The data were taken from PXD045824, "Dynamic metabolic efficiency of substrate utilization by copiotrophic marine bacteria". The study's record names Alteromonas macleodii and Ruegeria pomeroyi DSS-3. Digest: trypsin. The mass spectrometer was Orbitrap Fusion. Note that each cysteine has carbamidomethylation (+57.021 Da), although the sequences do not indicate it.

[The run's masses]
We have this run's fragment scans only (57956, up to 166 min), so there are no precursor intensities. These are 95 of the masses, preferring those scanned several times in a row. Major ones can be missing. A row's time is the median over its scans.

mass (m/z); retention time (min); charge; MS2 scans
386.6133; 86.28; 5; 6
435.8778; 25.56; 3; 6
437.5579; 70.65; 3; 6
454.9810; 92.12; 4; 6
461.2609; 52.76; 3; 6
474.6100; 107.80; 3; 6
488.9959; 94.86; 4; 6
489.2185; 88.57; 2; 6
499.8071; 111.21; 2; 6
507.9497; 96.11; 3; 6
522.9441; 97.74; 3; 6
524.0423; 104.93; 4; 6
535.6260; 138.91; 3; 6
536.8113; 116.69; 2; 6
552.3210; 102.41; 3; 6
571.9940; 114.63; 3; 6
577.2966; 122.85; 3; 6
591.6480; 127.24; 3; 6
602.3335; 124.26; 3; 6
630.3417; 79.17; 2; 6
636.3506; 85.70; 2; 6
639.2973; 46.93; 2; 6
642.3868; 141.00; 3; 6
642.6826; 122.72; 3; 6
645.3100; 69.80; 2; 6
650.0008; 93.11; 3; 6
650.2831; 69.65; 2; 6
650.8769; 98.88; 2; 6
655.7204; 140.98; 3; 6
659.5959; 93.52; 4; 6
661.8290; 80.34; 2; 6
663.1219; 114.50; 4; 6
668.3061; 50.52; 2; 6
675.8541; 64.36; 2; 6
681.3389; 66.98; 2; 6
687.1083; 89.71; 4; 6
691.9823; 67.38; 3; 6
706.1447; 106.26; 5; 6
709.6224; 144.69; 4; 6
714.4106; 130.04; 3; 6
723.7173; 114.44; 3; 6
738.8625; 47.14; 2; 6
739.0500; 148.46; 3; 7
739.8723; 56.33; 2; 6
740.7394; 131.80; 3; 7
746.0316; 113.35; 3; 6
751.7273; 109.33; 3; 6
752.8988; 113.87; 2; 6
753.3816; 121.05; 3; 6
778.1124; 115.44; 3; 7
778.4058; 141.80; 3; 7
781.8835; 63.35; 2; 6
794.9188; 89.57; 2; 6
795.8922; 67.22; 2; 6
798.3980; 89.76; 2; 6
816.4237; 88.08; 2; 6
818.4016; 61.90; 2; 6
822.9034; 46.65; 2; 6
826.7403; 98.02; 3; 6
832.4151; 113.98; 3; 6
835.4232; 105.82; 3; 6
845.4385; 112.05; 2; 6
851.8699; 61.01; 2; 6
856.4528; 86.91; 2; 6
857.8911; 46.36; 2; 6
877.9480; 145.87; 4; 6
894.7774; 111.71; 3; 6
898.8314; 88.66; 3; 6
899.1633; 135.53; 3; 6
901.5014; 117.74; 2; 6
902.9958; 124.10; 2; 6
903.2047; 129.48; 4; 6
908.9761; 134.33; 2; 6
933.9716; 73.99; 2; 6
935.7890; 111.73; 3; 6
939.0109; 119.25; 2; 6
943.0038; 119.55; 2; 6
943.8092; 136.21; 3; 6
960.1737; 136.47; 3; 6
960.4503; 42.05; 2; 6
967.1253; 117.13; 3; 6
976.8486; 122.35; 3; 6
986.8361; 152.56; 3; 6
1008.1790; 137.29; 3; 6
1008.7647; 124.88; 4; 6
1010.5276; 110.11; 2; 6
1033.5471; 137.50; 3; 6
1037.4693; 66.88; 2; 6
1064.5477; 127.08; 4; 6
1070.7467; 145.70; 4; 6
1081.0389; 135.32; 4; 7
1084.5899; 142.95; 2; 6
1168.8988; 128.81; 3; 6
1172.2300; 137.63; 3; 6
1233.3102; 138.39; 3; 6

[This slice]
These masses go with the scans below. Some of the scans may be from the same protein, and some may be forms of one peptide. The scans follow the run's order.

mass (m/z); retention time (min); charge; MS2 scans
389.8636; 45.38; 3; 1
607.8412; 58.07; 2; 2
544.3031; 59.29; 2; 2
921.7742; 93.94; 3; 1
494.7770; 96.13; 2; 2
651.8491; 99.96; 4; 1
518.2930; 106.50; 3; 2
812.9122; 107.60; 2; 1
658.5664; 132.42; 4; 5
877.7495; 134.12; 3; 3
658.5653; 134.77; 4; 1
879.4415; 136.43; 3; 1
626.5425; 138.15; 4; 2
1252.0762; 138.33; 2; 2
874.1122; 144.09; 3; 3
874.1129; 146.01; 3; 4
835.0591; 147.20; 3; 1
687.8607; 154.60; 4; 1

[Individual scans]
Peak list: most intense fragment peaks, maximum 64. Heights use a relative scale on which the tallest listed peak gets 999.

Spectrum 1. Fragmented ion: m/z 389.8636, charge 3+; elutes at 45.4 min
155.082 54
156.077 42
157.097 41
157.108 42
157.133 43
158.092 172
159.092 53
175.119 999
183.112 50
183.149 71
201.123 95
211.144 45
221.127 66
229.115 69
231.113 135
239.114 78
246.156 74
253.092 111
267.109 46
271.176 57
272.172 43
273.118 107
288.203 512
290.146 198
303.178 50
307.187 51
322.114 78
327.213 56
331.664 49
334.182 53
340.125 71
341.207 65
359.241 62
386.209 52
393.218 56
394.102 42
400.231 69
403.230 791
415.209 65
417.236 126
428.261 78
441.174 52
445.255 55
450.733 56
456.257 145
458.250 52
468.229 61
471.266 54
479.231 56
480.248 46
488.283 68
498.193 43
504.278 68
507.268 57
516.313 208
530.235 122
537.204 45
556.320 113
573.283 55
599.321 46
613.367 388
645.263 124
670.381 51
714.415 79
Fragment ions:
ion	m/z
y1 +R	175.12
y2 +D	290.15
y3 +L	403.23
y4 +L	516.31
y5 +P	613.37
y5^2	307.19
y6 +T	714.42
y1-H2O	157.11
y1-NH3	158.09
y2-NH3	273.12
y7-H2O^2	417.24
b6-H2O	537.20
PL-CO internal	183.15
PL internal	211.14
HT internal	239.11
DH internal	253.09
SDH-H2O internal	322.11
SDH internal	340.13
SDHT internal	441.17
Leading candidate: GGSDHTPLLDR
Match probability: 0.99
Alternative assignments: nothing close

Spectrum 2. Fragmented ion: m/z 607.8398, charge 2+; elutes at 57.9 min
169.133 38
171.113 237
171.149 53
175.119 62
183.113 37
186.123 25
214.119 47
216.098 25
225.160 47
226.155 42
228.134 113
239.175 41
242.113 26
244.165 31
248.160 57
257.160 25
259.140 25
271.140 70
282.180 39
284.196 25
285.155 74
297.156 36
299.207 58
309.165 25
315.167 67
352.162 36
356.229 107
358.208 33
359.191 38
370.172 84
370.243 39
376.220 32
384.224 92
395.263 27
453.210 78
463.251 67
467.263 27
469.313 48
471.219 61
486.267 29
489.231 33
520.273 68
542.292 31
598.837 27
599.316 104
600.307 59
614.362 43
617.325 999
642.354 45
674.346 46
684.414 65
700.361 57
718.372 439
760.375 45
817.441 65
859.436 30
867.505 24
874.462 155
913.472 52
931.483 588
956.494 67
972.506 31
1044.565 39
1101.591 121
Fragment ions:
ion	m/z
y2 +TK	248.16
y3 +Q	376.22
y4 +S	463.25
y5 +G	520.27
y6 +P	617.33
y6^2	309.17
y7 +T	718.37
y8 +V	817.44
y9 +G	874.46
y10 +G	931.48
y11 +I	1044.57
y12 +G	1101.59
b2 +IG	171.11
b3 +I	284.20
y3-H2O	358.21
y3-NH3	359.19
y7-H2O	700.36
y10-H2O	913.47
y12-H2O^2	542.29
parent-H2O^2	598.84
GGV internal	214.12
SQ internal	216.10
GIG internal	228.13
PGS internal	242.11
GIGG internal	285.16
GGVT internal	315.17
PGSQ internal	370.17
PGSQT internal	471.22
Leading candidate: IGIGGVTPGSQTK
Match probability: 0.99
Alternative assignments: nothing close

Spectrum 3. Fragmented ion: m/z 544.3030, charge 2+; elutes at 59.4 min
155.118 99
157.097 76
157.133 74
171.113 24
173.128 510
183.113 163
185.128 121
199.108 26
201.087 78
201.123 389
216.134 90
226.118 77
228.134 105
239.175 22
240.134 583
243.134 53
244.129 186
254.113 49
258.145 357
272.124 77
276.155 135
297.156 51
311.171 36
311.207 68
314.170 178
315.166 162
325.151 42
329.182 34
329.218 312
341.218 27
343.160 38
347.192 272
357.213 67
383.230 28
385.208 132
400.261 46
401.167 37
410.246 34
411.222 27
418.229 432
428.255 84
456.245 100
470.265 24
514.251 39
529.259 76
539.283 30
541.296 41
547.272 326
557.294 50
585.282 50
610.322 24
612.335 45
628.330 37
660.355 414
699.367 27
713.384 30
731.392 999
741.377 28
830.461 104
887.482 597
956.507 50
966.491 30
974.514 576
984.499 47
Fragment ions:
ion	m/z
y2 +EK	276.16
y3 +A	347.19
y4 +A	418.23
y5 +E	547.27
y6 +L	660.36
y7 +A	731.39
y8 +V	830.46
y9 +G	887.48
y10 +S	974.51
b2 +LS	201.12
b3 +G	258.15
b4 +V	357.21
b5 +A	428.26
y3-H2O	329.18
y5-H2O	529.26
y7-H2O	713.38
y10-H2O	956.51
b2-H2O	183.11
b3-H2O	240.13
a2	173.13
a4	329.22
GV internal	157.10
AL-CO internal	157.13
VA internal	171.11
AL internal	185.13
EA internal	201.09
SGV-H2O internal	226.12
GVA internal	228.13
LE internal	243.13
SGV internal	244.13
EAA-H2O internal	254.11
EAA internal	272.12
ALE internal	314.17
SGVA internal	315.17
GVAL internal	341.22
ALEA internal	385.21
EAAE internal	401.17
Leading candidate: LSGVALEAAEK
Match probability: 0.99
Alternative assignments: nothing close

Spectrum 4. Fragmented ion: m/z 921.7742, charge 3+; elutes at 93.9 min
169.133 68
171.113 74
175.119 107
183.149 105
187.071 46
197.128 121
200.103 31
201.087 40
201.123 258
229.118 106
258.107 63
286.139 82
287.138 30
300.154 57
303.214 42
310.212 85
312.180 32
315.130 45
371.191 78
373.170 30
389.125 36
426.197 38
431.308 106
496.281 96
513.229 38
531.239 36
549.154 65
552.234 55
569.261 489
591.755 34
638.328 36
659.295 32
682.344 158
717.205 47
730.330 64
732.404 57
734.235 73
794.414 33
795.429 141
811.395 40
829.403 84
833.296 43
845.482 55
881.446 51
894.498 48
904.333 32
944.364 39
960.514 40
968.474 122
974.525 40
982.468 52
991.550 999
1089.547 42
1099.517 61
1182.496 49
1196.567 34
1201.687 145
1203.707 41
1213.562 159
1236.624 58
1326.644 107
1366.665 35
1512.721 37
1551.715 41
Fragment ions:
ion	m/z
y1 +R	175.12
y2 +H	312.18
y4 +PC	569.26
y5 +I	682.34
y6 +I	795.43
y7 +V	894.50
y8 +P	991.55
y8^2	496.28
y10 +PI	1201.69
b2 +DL	229.12
b3 +G	286.14
b4 +S	373.17
b6 +SA	531.24
b7 +Q	659.30
b8 +A	730.33
b9 +V	829.40
y4-NH3	552.23
y8-NH3	974.53
b6-H2O	513.23
b9-H2O	811.40
a2	201.12
PV-CO internal	169.13
LG internal	171.11
PV internal	197.13
AQ internal	200.10
IPV internal	310.21
CGGN internal	389.13
Leading candidate: DLGSSAQAVGQCCGGNPIPVIIPCHR
Match probability: 0.99
Alternative assignments: nothing close

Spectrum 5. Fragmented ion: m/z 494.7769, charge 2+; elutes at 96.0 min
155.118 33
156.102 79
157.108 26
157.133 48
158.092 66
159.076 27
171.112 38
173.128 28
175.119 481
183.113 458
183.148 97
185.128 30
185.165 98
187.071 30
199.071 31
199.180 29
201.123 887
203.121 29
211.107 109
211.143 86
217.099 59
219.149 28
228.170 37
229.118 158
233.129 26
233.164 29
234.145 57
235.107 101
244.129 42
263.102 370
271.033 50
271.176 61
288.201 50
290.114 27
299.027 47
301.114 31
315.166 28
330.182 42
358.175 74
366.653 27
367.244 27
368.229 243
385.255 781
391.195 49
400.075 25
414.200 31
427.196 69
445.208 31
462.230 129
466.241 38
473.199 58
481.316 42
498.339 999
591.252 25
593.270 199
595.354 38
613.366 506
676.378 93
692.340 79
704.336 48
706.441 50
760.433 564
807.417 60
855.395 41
Fragment ions:
ion	m/z
y1 +R	175.12
y2 +L	288.20
y3 +P	385.26
y4 +L	498.34
y5 +D	613.37
y6 +F	760.43
b2 +EV	229.12
y1-H2O	157.11
y1-NH3	158.09
y2-NH3	271.18
y3-H2O	367.24
y3-NH3	368.23
y4-NH3	481.32
y5-H2O	595.35
b2-H2O	211.11
b3-H2O	358.18
b4-H2O	473.20
a2	201.12
LP-CO internal	183.15
LP internal	211.14
FD-CO internal	235.11
FD internal	263.10
Leading candidate: EVFDLPLR
Match probability: 0.99
Alternative assignments: nothing close

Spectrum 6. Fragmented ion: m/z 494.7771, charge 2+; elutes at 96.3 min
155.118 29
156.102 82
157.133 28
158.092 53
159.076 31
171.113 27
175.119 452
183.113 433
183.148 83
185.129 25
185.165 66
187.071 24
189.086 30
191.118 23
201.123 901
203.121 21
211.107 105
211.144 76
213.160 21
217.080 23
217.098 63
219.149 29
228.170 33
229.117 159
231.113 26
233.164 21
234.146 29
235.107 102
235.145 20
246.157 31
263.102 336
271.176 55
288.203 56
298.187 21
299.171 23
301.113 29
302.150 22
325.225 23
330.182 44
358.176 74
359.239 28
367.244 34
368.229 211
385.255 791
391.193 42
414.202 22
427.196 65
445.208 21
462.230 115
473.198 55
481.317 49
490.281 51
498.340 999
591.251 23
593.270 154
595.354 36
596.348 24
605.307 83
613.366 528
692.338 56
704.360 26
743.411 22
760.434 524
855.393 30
Same precursor as scan 5 and at about the same time. Shared peaks include scan 5's b2, y1, y2, y3, y4, y5 and y6.
Fragment ions:
ion	m/z
y1 +R	175.12
y2 +L	288.20
y3 +P	385.26
y4 +L	498.34
y5 +D	613.37
y6 +F	760.43
b2 +EV	229.12
y1-NH3	158.09
y2-NH3	271.18
y3-H2O	367.24
y3-NH3	368.23
y4-NH3	481.32
y5-H2O	595.35
y6-NH3	743.41
b2-H2O	211.11
b3-H2O	358.18
b4-H2O	473.20
a2	201.12
LP-CO internal	183.15
LP internal	211.14
FD-CO internal	235.11
FD internal	263.10
Leading candidate: EVFDLPLR
Match probability: 0.99
Alternative assignments: nothing close

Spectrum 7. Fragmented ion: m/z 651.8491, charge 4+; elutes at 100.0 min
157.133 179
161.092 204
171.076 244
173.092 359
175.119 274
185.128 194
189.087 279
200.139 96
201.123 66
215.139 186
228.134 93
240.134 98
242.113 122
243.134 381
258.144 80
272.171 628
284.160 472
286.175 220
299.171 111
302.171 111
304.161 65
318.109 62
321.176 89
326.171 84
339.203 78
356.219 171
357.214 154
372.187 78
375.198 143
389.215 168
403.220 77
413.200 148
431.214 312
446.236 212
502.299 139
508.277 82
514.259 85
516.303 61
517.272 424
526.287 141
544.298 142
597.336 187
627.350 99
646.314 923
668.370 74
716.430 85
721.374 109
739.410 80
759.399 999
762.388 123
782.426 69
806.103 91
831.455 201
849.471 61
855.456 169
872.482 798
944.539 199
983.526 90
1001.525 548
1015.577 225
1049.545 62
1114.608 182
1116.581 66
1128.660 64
Fragment ions:
ion	m/z
y3 +SSK	321.18
y3^2	161.09
y7	721.37
y8 +K	849.47
y10 +AE	1049.55
y23^3	782.43
y24^3 +A	806.10
b2 +ST	189.09
b10^2	508.28
y8-H2O	831.46
b2-H2O	171.08
b3-H2O	242.11
Leading candidate: STAALNEKLSGVALEAAEKSAEISSK
Match probability: 0.90
Alternative assignments: nothing close
Likely interfering peptide: TAIALDTILNQK, 2+, precursor 650.88. Ions: b2 173.09, b3 286.18, b4 357.21, y3 389.22, y4 502.30, y6 716.43, y8 944.54, y9 1015.58, y10 1128.66

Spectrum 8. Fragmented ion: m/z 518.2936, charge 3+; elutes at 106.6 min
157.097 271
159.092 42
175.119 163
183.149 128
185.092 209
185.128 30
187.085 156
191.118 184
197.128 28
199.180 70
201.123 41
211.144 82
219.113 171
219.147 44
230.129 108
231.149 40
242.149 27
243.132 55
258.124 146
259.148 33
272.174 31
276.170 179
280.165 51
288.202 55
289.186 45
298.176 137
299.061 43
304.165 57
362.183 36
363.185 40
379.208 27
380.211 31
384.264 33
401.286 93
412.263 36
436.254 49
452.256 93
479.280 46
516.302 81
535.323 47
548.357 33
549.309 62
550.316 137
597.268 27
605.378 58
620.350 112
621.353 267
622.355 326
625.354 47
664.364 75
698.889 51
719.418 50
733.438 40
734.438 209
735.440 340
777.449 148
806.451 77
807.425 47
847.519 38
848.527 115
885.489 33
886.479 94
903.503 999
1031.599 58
Fragment ions:
ion	m/z
y1 +R	175.12
y2 +L	288.20
y3 +L	401.29
y4 +F	548.36
y5 +G	605.38
y6 +N	719.42
y7 +S	806.45
y8 +P	903.50
y8^2	452.26
y9 +K	1031.60
y9^2	516.30
y11^2 +AF	625.35
y12^2 +F	698.89
b2 +GV	157.10
b3 +F	304.17
y8-H2O	885.49
y8-NH3	886.48
a3	276.17
Leading candidate: GVFAFKPSNGFLLR
Match probability: 0.99
Alternative assignments: nothing close

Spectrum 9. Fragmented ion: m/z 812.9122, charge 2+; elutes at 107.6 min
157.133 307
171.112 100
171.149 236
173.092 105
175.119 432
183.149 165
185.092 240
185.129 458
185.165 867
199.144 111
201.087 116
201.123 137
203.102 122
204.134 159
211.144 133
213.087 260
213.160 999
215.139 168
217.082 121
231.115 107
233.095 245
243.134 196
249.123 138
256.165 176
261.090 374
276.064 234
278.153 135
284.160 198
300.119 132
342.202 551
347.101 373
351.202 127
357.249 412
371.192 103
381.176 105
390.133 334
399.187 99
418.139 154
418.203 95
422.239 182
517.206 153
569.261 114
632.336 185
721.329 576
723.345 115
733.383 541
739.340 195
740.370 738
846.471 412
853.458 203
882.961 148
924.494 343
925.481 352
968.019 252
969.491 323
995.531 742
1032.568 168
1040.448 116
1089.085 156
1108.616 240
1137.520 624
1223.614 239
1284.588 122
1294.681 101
Fragment ions:
ion	m/z
y1 +R	175.12
y6	740.37
y7 +I	853.46
y8 +A	924.49
y9 +A	995.53
y10 +I	1108.62
y12 +DA	1294.68
b2 +AV	171.11
b5 +CDA	517.21
y6-NH3	723.35
Leading candidate: AVCDAIAAIPFGYTR
Match probability: 0.99
Alternative assignments: nothing close

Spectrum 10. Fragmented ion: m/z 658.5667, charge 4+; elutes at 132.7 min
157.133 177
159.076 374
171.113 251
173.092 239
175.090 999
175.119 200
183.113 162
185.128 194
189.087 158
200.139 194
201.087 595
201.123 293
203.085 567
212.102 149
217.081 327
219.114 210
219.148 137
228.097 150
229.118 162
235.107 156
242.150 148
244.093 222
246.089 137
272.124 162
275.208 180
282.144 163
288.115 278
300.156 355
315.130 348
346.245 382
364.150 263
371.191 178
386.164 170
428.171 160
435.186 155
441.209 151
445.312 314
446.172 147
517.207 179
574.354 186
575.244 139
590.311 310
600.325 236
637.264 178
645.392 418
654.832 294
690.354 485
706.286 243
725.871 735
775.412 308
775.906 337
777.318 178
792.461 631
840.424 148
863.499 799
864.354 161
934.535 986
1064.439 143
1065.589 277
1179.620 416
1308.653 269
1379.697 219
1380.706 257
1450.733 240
Fragment ions:
ion	m/z
y2 +KK	275.21
y3 +A	346.25
y4 +V	445.31
y5 +E	574.35
y6 +A	645.39
y7 +F	792.46
y8 +A	863.50
y9 +A	934.54
y11 +NM	1179.62
y11^2	590.31
y12 +E	1308.65
y12^2	654.83
y13 +A	1379.70
y13^2	690.35
y14 +A	1450.73
y14^2	725.87
y15^2 +V	775.41
b2 +AM	203.09
b6	637.26
b7-H2O	706.29
b8-H2O	777.32
b9-H2O	864.35
b11-H2O	1064.44
a2	175.09
AS internal	159.08
VA internal	171.11
AE-CO internal	173.09
TD-CO internal	189.09
AK internal	200.14
AE internal	201.09
EV-CO internal	201.12
TD internal	217.08
FA internal	219.11
EV internal	229.12
VAA internal	242.15
EN internal	244.09
NM internal	246.09
AAE internal	272.12
AEV-H2O internal	282.14
AEV internal	300.16
AEN internal	315.13
TDF internal	364.15
AEVA internal	371.19
AAEN internal	386.16
TDFA internal	435.19
AENM internal	446.17
y13+i	1380.71
Leading candidate: AMTDFASASAEVAAENMAAFAEVAKK
Match probability: 0.99
Alternative assignments: nothing close

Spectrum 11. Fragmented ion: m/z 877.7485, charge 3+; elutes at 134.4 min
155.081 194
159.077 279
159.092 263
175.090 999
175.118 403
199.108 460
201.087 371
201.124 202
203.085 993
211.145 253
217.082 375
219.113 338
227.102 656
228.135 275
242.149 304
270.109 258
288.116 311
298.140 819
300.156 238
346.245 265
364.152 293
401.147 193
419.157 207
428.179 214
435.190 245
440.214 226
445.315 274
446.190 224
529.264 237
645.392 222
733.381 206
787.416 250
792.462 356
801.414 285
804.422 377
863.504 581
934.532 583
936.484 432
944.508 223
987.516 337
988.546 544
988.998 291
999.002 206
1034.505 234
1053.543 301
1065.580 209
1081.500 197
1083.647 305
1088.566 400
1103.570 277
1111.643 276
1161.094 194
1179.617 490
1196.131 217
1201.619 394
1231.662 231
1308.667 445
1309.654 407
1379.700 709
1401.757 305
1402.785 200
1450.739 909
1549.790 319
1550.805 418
The same neutral mass as scan 10, at another charge, but 2 min later. Recurring here: scan 10's y6, y7, y8, y9, y11, y12, y13 and y14.
Fragment ions:
ion	m/z
y3 +AKK	346.25
y4 +V	445.32
y6 +AE	645.39
y7 +F	792.46
y8 +A	863.50
y9 +A	934.53
y10 +M	1065.58
y11 +N	1179.62
y12 +E	1308.67
y13 +A	1379.70
y14 +A	1450.74
y15 +V	1549.79
b2 +AM	203.09
b4 +TD	419.16
y20-H2O^2	989.00
b4-H2O	401.15
a2	175.09
VAA internal	242.15
AEV internal	300.16
TDF internal	364.15
TDFA internal	435.19
y15+i	1550.81
Leading candidate: AMTDFASASAEVAAENMAAFAEVAKK
Match probability: 0.99
Alternative assignments: nothing close
Likely interfering peptide: AGVPEAMSAETLAGIKDAIASGAELTR, 3+, precursor 877.11. Ions: y1 175.12, b3 228.14, y7 733.38, y8 804.42, y10 988.55, y11 1103.57, y12 1231.66

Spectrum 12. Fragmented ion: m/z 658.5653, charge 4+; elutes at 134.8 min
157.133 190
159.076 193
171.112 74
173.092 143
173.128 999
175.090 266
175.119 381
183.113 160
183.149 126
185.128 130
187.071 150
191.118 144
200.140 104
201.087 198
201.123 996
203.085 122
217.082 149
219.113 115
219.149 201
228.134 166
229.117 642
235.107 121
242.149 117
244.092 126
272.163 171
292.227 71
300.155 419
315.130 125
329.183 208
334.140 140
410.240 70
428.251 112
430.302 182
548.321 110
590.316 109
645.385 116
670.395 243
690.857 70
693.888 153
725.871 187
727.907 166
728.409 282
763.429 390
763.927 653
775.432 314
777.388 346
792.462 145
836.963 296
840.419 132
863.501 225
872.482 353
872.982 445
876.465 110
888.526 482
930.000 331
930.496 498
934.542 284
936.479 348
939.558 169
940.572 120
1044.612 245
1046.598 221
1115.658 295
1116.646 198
Same precursor as scan 10, but 2 min later. Shared peaks include that scan's b2, y6, y7, y8, y9, y11^2 and y14^2.
Fragment ions:
ion	m/z
y6	645.39
y7 +F	792.46
y8 +A	863.50
y9 +A	934.54
y11^2 +NM	590.32
y14^2 +AAE	725.87
b2 +AM	203.09
y7-NH3	775.43
a2	175.09
Leading candidate: AMTDFASASAEVAAENMAAFAEVAKK
Match probability: 0.90
Alternative assignments: nothing close

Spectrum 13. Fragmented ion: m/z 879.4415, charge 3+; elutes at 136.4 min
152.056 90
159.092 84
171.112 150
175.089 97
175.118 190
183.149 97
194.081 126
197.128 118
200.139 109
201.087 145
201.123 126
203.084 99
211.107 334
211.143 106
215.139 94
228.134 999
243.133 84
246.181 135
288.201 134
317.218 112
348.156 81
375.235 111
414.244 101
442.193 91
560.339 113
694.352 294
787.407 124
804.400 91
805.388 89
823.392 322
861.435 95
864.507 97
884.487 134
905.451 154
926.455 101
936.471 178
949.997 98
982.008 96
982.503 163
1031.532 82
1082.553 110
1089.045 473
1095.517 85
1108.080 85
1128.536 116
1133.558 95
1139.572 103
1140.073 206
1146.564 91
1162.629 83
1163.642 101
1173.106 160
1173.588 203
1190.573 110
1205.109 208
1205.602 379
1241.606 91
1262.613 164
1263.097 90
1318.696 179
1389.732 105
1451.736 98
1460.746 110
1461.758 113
Fragment ions:
ion	m/z
y2 +VK	246.18
y3 +A	317.22
y6 +ATA	560.34
y8 +ED	804.40
y9 +T	905.45
y11 +DI	1133.56
y13 +GK	1318.70
y14 +A	1389.73
y15 +A	1460.75
y19^2	982.01
y20^2 +V	1031.53
y22^2 +DT	1139.57
y23^2 +M	1205.11
b2 +VQ	228.13
b2-NH3	211.11
a2	200.14
y19^2+i	982.50
y22^2+i	1140.07
y23^2+i	1205.60
y15+i	1461.76
Leading candidate: VQMDTVELLM[+15.9949]AAGKDITEDATAAVK
Match probability: 0.99
Alternative assignments: nothing close
Likely interfering peptide: LGSSDPVELRSDMAELIEGFDVTR, 3+, precursor 879.43. Ions: b2 171.11, y1 175.12, y3 375.24, y6 694.35, y7 823.39, y8 936.47

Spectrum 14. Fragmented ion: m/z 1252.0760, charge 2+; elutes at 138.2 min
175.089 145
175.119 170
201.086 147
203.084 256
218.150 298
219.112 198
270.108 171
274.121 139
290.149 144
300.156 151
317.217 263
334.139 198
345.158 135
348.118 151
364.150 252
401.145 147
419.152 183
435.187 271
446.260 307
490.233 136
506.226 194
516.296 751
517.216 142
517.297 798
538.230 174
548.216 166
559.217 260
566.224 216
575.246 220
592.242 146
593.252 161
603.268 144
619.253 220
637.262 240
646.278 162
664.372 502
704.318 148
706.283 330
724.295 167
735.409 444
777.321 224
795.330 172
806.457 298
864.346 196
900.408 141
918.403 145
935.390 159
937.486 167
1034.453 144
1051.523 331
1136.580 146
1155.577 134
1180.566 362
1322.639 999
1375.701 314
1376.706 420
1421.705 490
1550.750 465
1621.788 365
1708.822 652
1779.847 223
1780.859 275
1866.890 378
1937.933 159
Relative to scan 11, this peptide measures about 128.09 Da lighter. Shared peaks include that scan's b2. Moved by the same mass: that scan's y6 to 517.30 (y5 here), y7 to 664.37 (y6 here), y8 to 735.41 (y7 here), y10 to 937.49 (y9 here), y11 to 1051.52 (y10 here).
Fragment ions:
ion	m/z
y2 +AK	218.15
y3 +V	317.22
y4 +E	446.26
y5 +A	517.30
y6 +F	664.37
y7 +A	735.41
y9 +MA	937.49
y10 +N	1051.52
y11 +E	1180.57
y13 +AA	1322.64
y14 +V	1421.71
y15 +E	1550.75
y16 +A	1621.79
y17 +S	1708.82
y18 +A	1779.85
y19 +S	1866.89
y20 +A	1937.93
b2 +AM	203.08
b5 +TDF	566.22
b6 +A	637.26
b7 +S	724.30
b8 +A	795.33
b4-H2O	401.15
b5-H2O	548.22
b6-H2O	619.25
b7-H2O	706.28
b8-H2O	777.32
b9-H2O	864.35
b10-H2O	935.39
a2	175.09
a5	538.23
AE internal	201.09
FA internal	219.11
MAA internal	274.12
AAF internal	290.15
AEV internal	300.16
DFA internal	334.14
TDF internal	364.15
TDFA internal	435.19
y18+i	1780.86
Leading candidate: AMTDFASASAEVAAENMAAFAEVAK
Match probability: 0.99
Alternative assignments: nothing close

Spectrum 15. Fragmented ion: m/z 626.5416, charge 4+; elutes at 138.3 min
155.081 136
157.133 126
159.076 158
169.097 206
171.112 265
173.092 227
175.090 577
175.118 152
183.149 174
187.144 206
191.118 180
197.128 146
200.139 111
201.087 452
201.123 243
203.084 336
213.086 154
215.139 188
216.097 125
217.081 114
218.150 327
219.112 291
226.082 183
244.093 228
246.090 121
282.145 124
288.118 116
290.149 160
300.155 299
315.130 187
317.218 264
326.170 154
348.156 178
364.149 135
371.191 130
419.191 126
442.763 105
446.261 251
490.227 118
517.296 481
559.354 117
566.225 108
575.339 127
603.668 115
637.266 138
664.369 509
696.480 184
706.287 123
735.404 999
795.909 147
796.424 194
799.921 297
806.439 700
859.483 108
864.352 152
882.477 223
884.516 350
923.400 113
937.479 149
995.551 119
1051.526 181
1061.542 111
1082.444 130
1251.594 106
Same neutral mass as scan 14, in a different charge state and at about the same time. Recurring here: that scan's y2, y3, y4, y5, y6, y7, y9 and y10.
Fragment ions:
ion	m/z
y2 +AK	218.15
y3 +V	317.22
y4 +E	446.26
y5 +A	517.30
y6 +F	664.37
y7 +A	735.40
y8 +A	806.44
y9 +M	937.48
y10 +N	1051.53
y12 +AE	1251.59
b2 +AM	203.08
b5 +TDF	566.23
b6 +A	637.27
b11	1082.44
y2-H2O	200.14
y2-NH3	201.12
b7-H2O	706.29
b9-H2O	864.35
a2	175.09
AS internal	159.08
VA internal	171.11
AE-CO internal	173.09
FA-CO internal	191.12
AE internal	201.09
EN-CO internal	216.10
TD internal	217.08
FA internal	219.11
EN-H2O internal	226.08
EN internal	244.09
NM internal	246.09
AEV-H2O internal	282.15
SAE internal	288.12
AAF internal	290.15
AEV internal	300.16
AEN internal	315.13
FAE internal	348.16
TDF internal	364.15
AEVA internal	371.19
AFAE internal	419.19
Leading candidate: AMTDFASASAEVAAENMAAFAEVAK
Match probability: 0.99
Alternative assignments: nothing close

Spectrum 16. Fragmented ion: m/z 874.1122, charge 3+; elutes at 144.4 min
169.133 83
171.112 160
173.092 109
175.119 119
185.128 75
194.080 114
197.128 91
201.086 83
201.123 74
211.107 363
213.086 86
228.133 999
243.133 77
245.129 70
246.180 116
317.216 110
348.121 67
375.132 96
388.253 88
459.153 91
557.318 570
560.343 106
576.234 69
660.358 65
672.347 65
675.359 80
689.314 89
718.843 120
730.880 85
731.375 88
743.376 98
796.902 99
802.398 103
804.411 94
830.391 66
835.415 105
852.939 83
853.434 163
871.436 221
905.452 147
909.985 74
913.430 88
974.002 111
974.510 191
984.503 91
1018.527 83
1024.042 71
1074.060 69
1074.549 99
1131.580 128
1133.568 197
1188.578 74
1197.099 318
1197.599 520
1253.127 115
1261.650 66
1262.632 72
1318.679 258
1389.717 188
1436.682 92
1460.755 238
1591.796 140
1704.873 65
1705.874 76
Compared with scan 13, this peptide measures about 15.99 Da lighter. The peaks in common include scan 13's y3, y6, y8, y9, y11, y13, y14 and y15. Moved by the same mass, divided by the ion's charge: scan 13's y19^2 to 974.00, y22^2 to 1131.58, y23^2 to 1197.10.
Fragment ions:
ion	m/z
y2 +VK	246.18
y3 +A	317.22
y4 +A	388.25
y6 +AT	560.34
y7 +D	675.36
y8 +E	804.41
y9 +T	905.45
y10 +I	1018.53
y11 +D	1133.57
y12 +K	1261.65
y13 +G	1318.68
y14 +A	1389.72
y15 +A	1460.76
y15^2	730.88
y16 +M	1591.80
y17 +L	1704.87
y17^2	852.94
y19^2 +EL	974.00
y21^2 +TV	1074.06
y22^2 +D	1131.58
y23^2 +M	1197.10
b2 +VQ	228.13
y23-NH3^2	1188.58
b2-NH3	211.11
AV internal	171.11
AT internal	173.09
TV internal	201.12
EL internal	243.13
LM internal	245.13
MDT internal	348.12
QMD internal	375.13
y17^2+i	853.43
y19^2+i	974.51
y23^2+i	1197.60
y17+i	1705.87
Leading candidate: VQMDTVELLMAAGKDITEDATAAVK
Match probability: 0.99
Alternative assignments: nothing close

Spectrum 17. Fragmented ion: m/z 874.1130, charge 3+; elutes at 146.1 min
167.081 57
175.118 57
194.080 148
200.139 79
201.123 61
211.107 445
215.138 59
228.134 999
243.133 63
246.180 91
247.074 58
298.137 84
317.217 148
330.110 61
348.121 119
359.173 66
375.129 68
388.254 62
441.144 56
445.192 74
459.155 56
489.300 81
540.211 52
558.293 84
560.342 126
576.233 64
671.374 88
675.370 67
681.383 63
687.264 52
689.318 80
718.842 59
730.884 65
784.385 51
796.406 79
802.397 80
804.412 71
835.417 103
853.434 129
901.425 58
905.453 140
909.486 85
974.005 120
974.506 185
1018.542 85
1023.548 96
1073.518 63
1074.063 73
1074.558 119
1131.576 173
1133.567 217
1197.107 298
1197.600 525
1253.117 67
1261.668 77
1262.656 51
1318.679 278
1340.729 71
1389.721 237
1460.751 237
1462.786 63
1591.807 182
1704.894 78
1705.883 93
The same precursor as scan 16, but 2 min later. The peaks in common include that scan's y15, y15^2, y16, y17, y19^2, y21^2, y22^2 and y23^2.
Fragment ions:
ion	m/z
y2 +VK	246.18
y3 +A	317.22
y4 +A	388.25
y5 +T	489.30
y6 +A	560.34
y7 +D	675.37
y8 +E	804.41
y9 +T	905.45
y10 +I	1018.54
y11 +D	1133.57
y12 +K	1261.67
y13 +G	1318.68
y14 +A	1389.72
y15 +A	1460.75
y15^2	730.88
y16 +M	1591.81
y16^2	796.41
y17 +L	1704.89
y18^2 +L	909.49
y19^2 +E	974.01
y20^2 +V	1023.55
y21^2 +T	1074.06
y22^2 +D	1131.58
y23^2 +M	1197.11
b2 +VQ	228.13
b3 +M	359.17
y11-H2O^2	558.29
b2-NH3	211.11
a2	200.14
TV internal	201.12
IT internal	215.14
EL internal	243.13
MD internal	247.07
MDT-H2O internal	330.11
MDT internal	348.12
DTVE internal	445.19
y19^2+i	974.51
y21^2+i	1074.56
y23^2+i	1197.60
y17+i	1705.88
Leading candidate: VQMDTVELLMAAGKDITEDATAAVK
Match probability: 0.99
Alternative assignments: nothing close

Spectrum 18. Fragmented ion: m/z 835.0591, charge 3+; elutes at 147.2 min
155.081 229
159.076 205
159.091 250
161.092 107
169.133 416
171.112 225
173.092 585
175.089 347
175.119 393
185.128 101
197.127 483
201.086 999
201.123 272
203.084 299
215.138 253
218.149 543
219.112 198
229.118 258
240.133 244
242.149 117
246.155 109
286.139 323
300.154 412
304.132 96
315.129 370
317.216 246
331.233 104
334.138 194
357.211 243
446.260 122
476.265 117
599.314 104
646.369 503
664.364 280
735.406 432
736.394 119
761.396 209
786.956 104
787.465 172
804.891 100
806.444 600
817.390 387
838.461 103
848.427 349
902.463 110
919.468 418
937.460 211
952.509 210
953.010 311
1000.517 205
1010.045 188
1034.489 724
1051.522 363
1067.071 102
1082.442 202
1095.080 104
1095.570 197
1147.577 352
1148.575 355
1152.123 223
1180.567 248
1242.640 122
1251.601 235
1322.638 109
Same neutral mass as scan 14, in a different charge state, but 9 min later. Recurring here: scan 14's y2, y3, y4, y6, y7, y10, y11 and y13.
Fragment ions:
ion	m/z
y2 +AK	218.15
y3 +V	317.22
y4 +E	446.26
y6 +FA	664.36
y7 +A	735.41
y8 +A	806.44
y10 +NM	1051.52
y11 +E	1180.57
y12 +A	1251.60
y13 +A	1322.64
b2 +AM	203.08
b3 +T	304.13
b11	1082.44
y2-NH3	201.12
y9-H2O	919.47
y10-NH3	1034.49
a2	175.09
VAA internal	242.15
AEV internal	300.15
AEN internal	315.13
DFA internal	334.14
Leading candidate: AMTDFASASAEVAAENMAAFAEVAK
Match probability: 0.90
Alternative assignments: nothing close
Likely interfering peptide: IEKPAAVEAFDAILDASDGIMVAR, 3+, precursor 834.77. Ions: y1 175.12, y2 246.16, y4 476.27, y6 646.37, y7 761.40, b8 838.46, y8 848.43, y11 1147.58, b12 1242.64

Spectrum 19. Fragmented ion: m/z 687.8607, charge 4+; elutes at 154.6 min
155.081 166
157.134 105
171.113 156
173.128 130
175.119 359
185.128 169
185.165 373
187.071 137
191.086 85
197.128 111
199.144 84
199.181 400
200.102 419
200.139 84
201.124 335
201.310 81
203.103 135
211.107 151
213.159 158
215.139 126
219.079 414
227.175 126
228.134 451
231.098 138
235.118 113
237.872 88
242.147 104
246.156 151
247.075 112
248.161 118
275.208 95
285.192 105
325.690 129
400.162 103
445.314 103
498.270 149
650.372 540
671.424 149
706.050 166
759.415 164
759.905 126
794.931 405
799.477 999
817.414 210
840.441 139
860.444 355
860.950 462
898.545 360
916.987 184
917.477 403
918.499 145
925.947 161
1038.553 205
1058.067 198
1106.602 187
Relative to scan 17, this peptide measures about 128.10 Da heavier. Recurring here: scan 17's b2. Moved by the same mass, divided by the ion's charge: scan 17's y3 to 445.31 (y4 here), y15^2 to 794.93 (y16^2 here), y16^2 to 860.44 (y17^2 here).
Fragment ions:
ion	m/z
y2 +KK	275.21
y4 +AV	445.31
y15^2	759.42
y16^2 +A	794.93
y17^2 +M	860.44
y18^2 +L	916.99
b2 +VQ	228.13
b2-NH3	211.11
a2	200.14
y17^2+i	860.95
Leading candidate: VQMDTVELLMAAGKDITEDATAAVKK
Match probability: 0.90
Alternative assignments: nothing close

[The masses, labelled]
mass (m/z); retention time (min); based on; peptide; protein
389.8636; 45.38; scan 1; GGSDHTPLLDR; ogt
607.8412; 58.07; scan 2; IGIGGVTPGSQTK; Uncharacterized protein (Q5LSM8)
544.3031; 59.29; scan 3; LSGVALEAAEK; phaP
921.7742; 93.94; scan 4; DLGSSAQAVGQCCGGNPIPVIIPCHR; ogt
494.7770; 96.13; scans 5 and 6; EVFDLPLR; ogt
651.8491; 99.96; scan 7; STAALNEKLSGVALEAAEKSAEISSK; phaP
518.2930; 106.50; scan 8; GVFAFKPSNGFLLR; Uncharacterized protein (Q5LSM8)
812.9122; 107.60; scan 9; AVCDAIAAIPFGYTR; ogt
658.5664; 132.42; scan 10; AMTDFASASAEVAAENMAAFAEVAKK; phaP
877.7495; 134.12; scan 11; AMTDFASASAEVAAENMAAFAEVAKK; phaP
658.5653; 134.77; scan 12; AMTDFASASAEVAAENMAAFAEVAKK; phaP
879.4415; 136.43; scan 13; VQMDTVELLM[+15.9949]AAGKDITEDATAAVK; phaP
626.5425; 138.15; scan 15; AMTDFASASAEVAAENMAAFAEVAK; phaP
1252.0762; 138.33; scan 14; AMTDFASASAEVAAENMAAFAEVAK; phaP
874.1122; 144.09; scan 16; VQMDTVELLMAAGKDITEDATAAVK; phaP
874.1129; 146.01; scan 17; VQMDTVELLMAAGKDITEDATAAVK; phaP
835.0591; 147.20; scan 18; AMTDFASASAEVAAENMAAFAEVAK; phaP
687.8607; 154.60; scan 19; VQMDTVELLMAAGKDITEDATAAVKK; phaP

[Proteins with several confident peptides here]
- Scans 1, 4, 5, 6 and 9: 4 peptides of Methylated-DNA--protein-cysteine methyltransferase (ogt, Q5LNR9). These scans cover residues 30-40, 54-61, 70-84 and 92-117 of its 150 residues.
- Scans 2 and 8: 2 peptides of Uncharacterized protein (SPO1739, Q5LSM8). These scans cover residues 130-143 and 164-176 of its 195 residues.
- Scans 3, 7, 10, 11, 12, 13, 14, 15, 16, 17, 18 and 19: 6 peptides of Phasin, PhaP (phaP, Q5LTW7). These scans cover residues 31-56 and 81-132 of its 148 residues.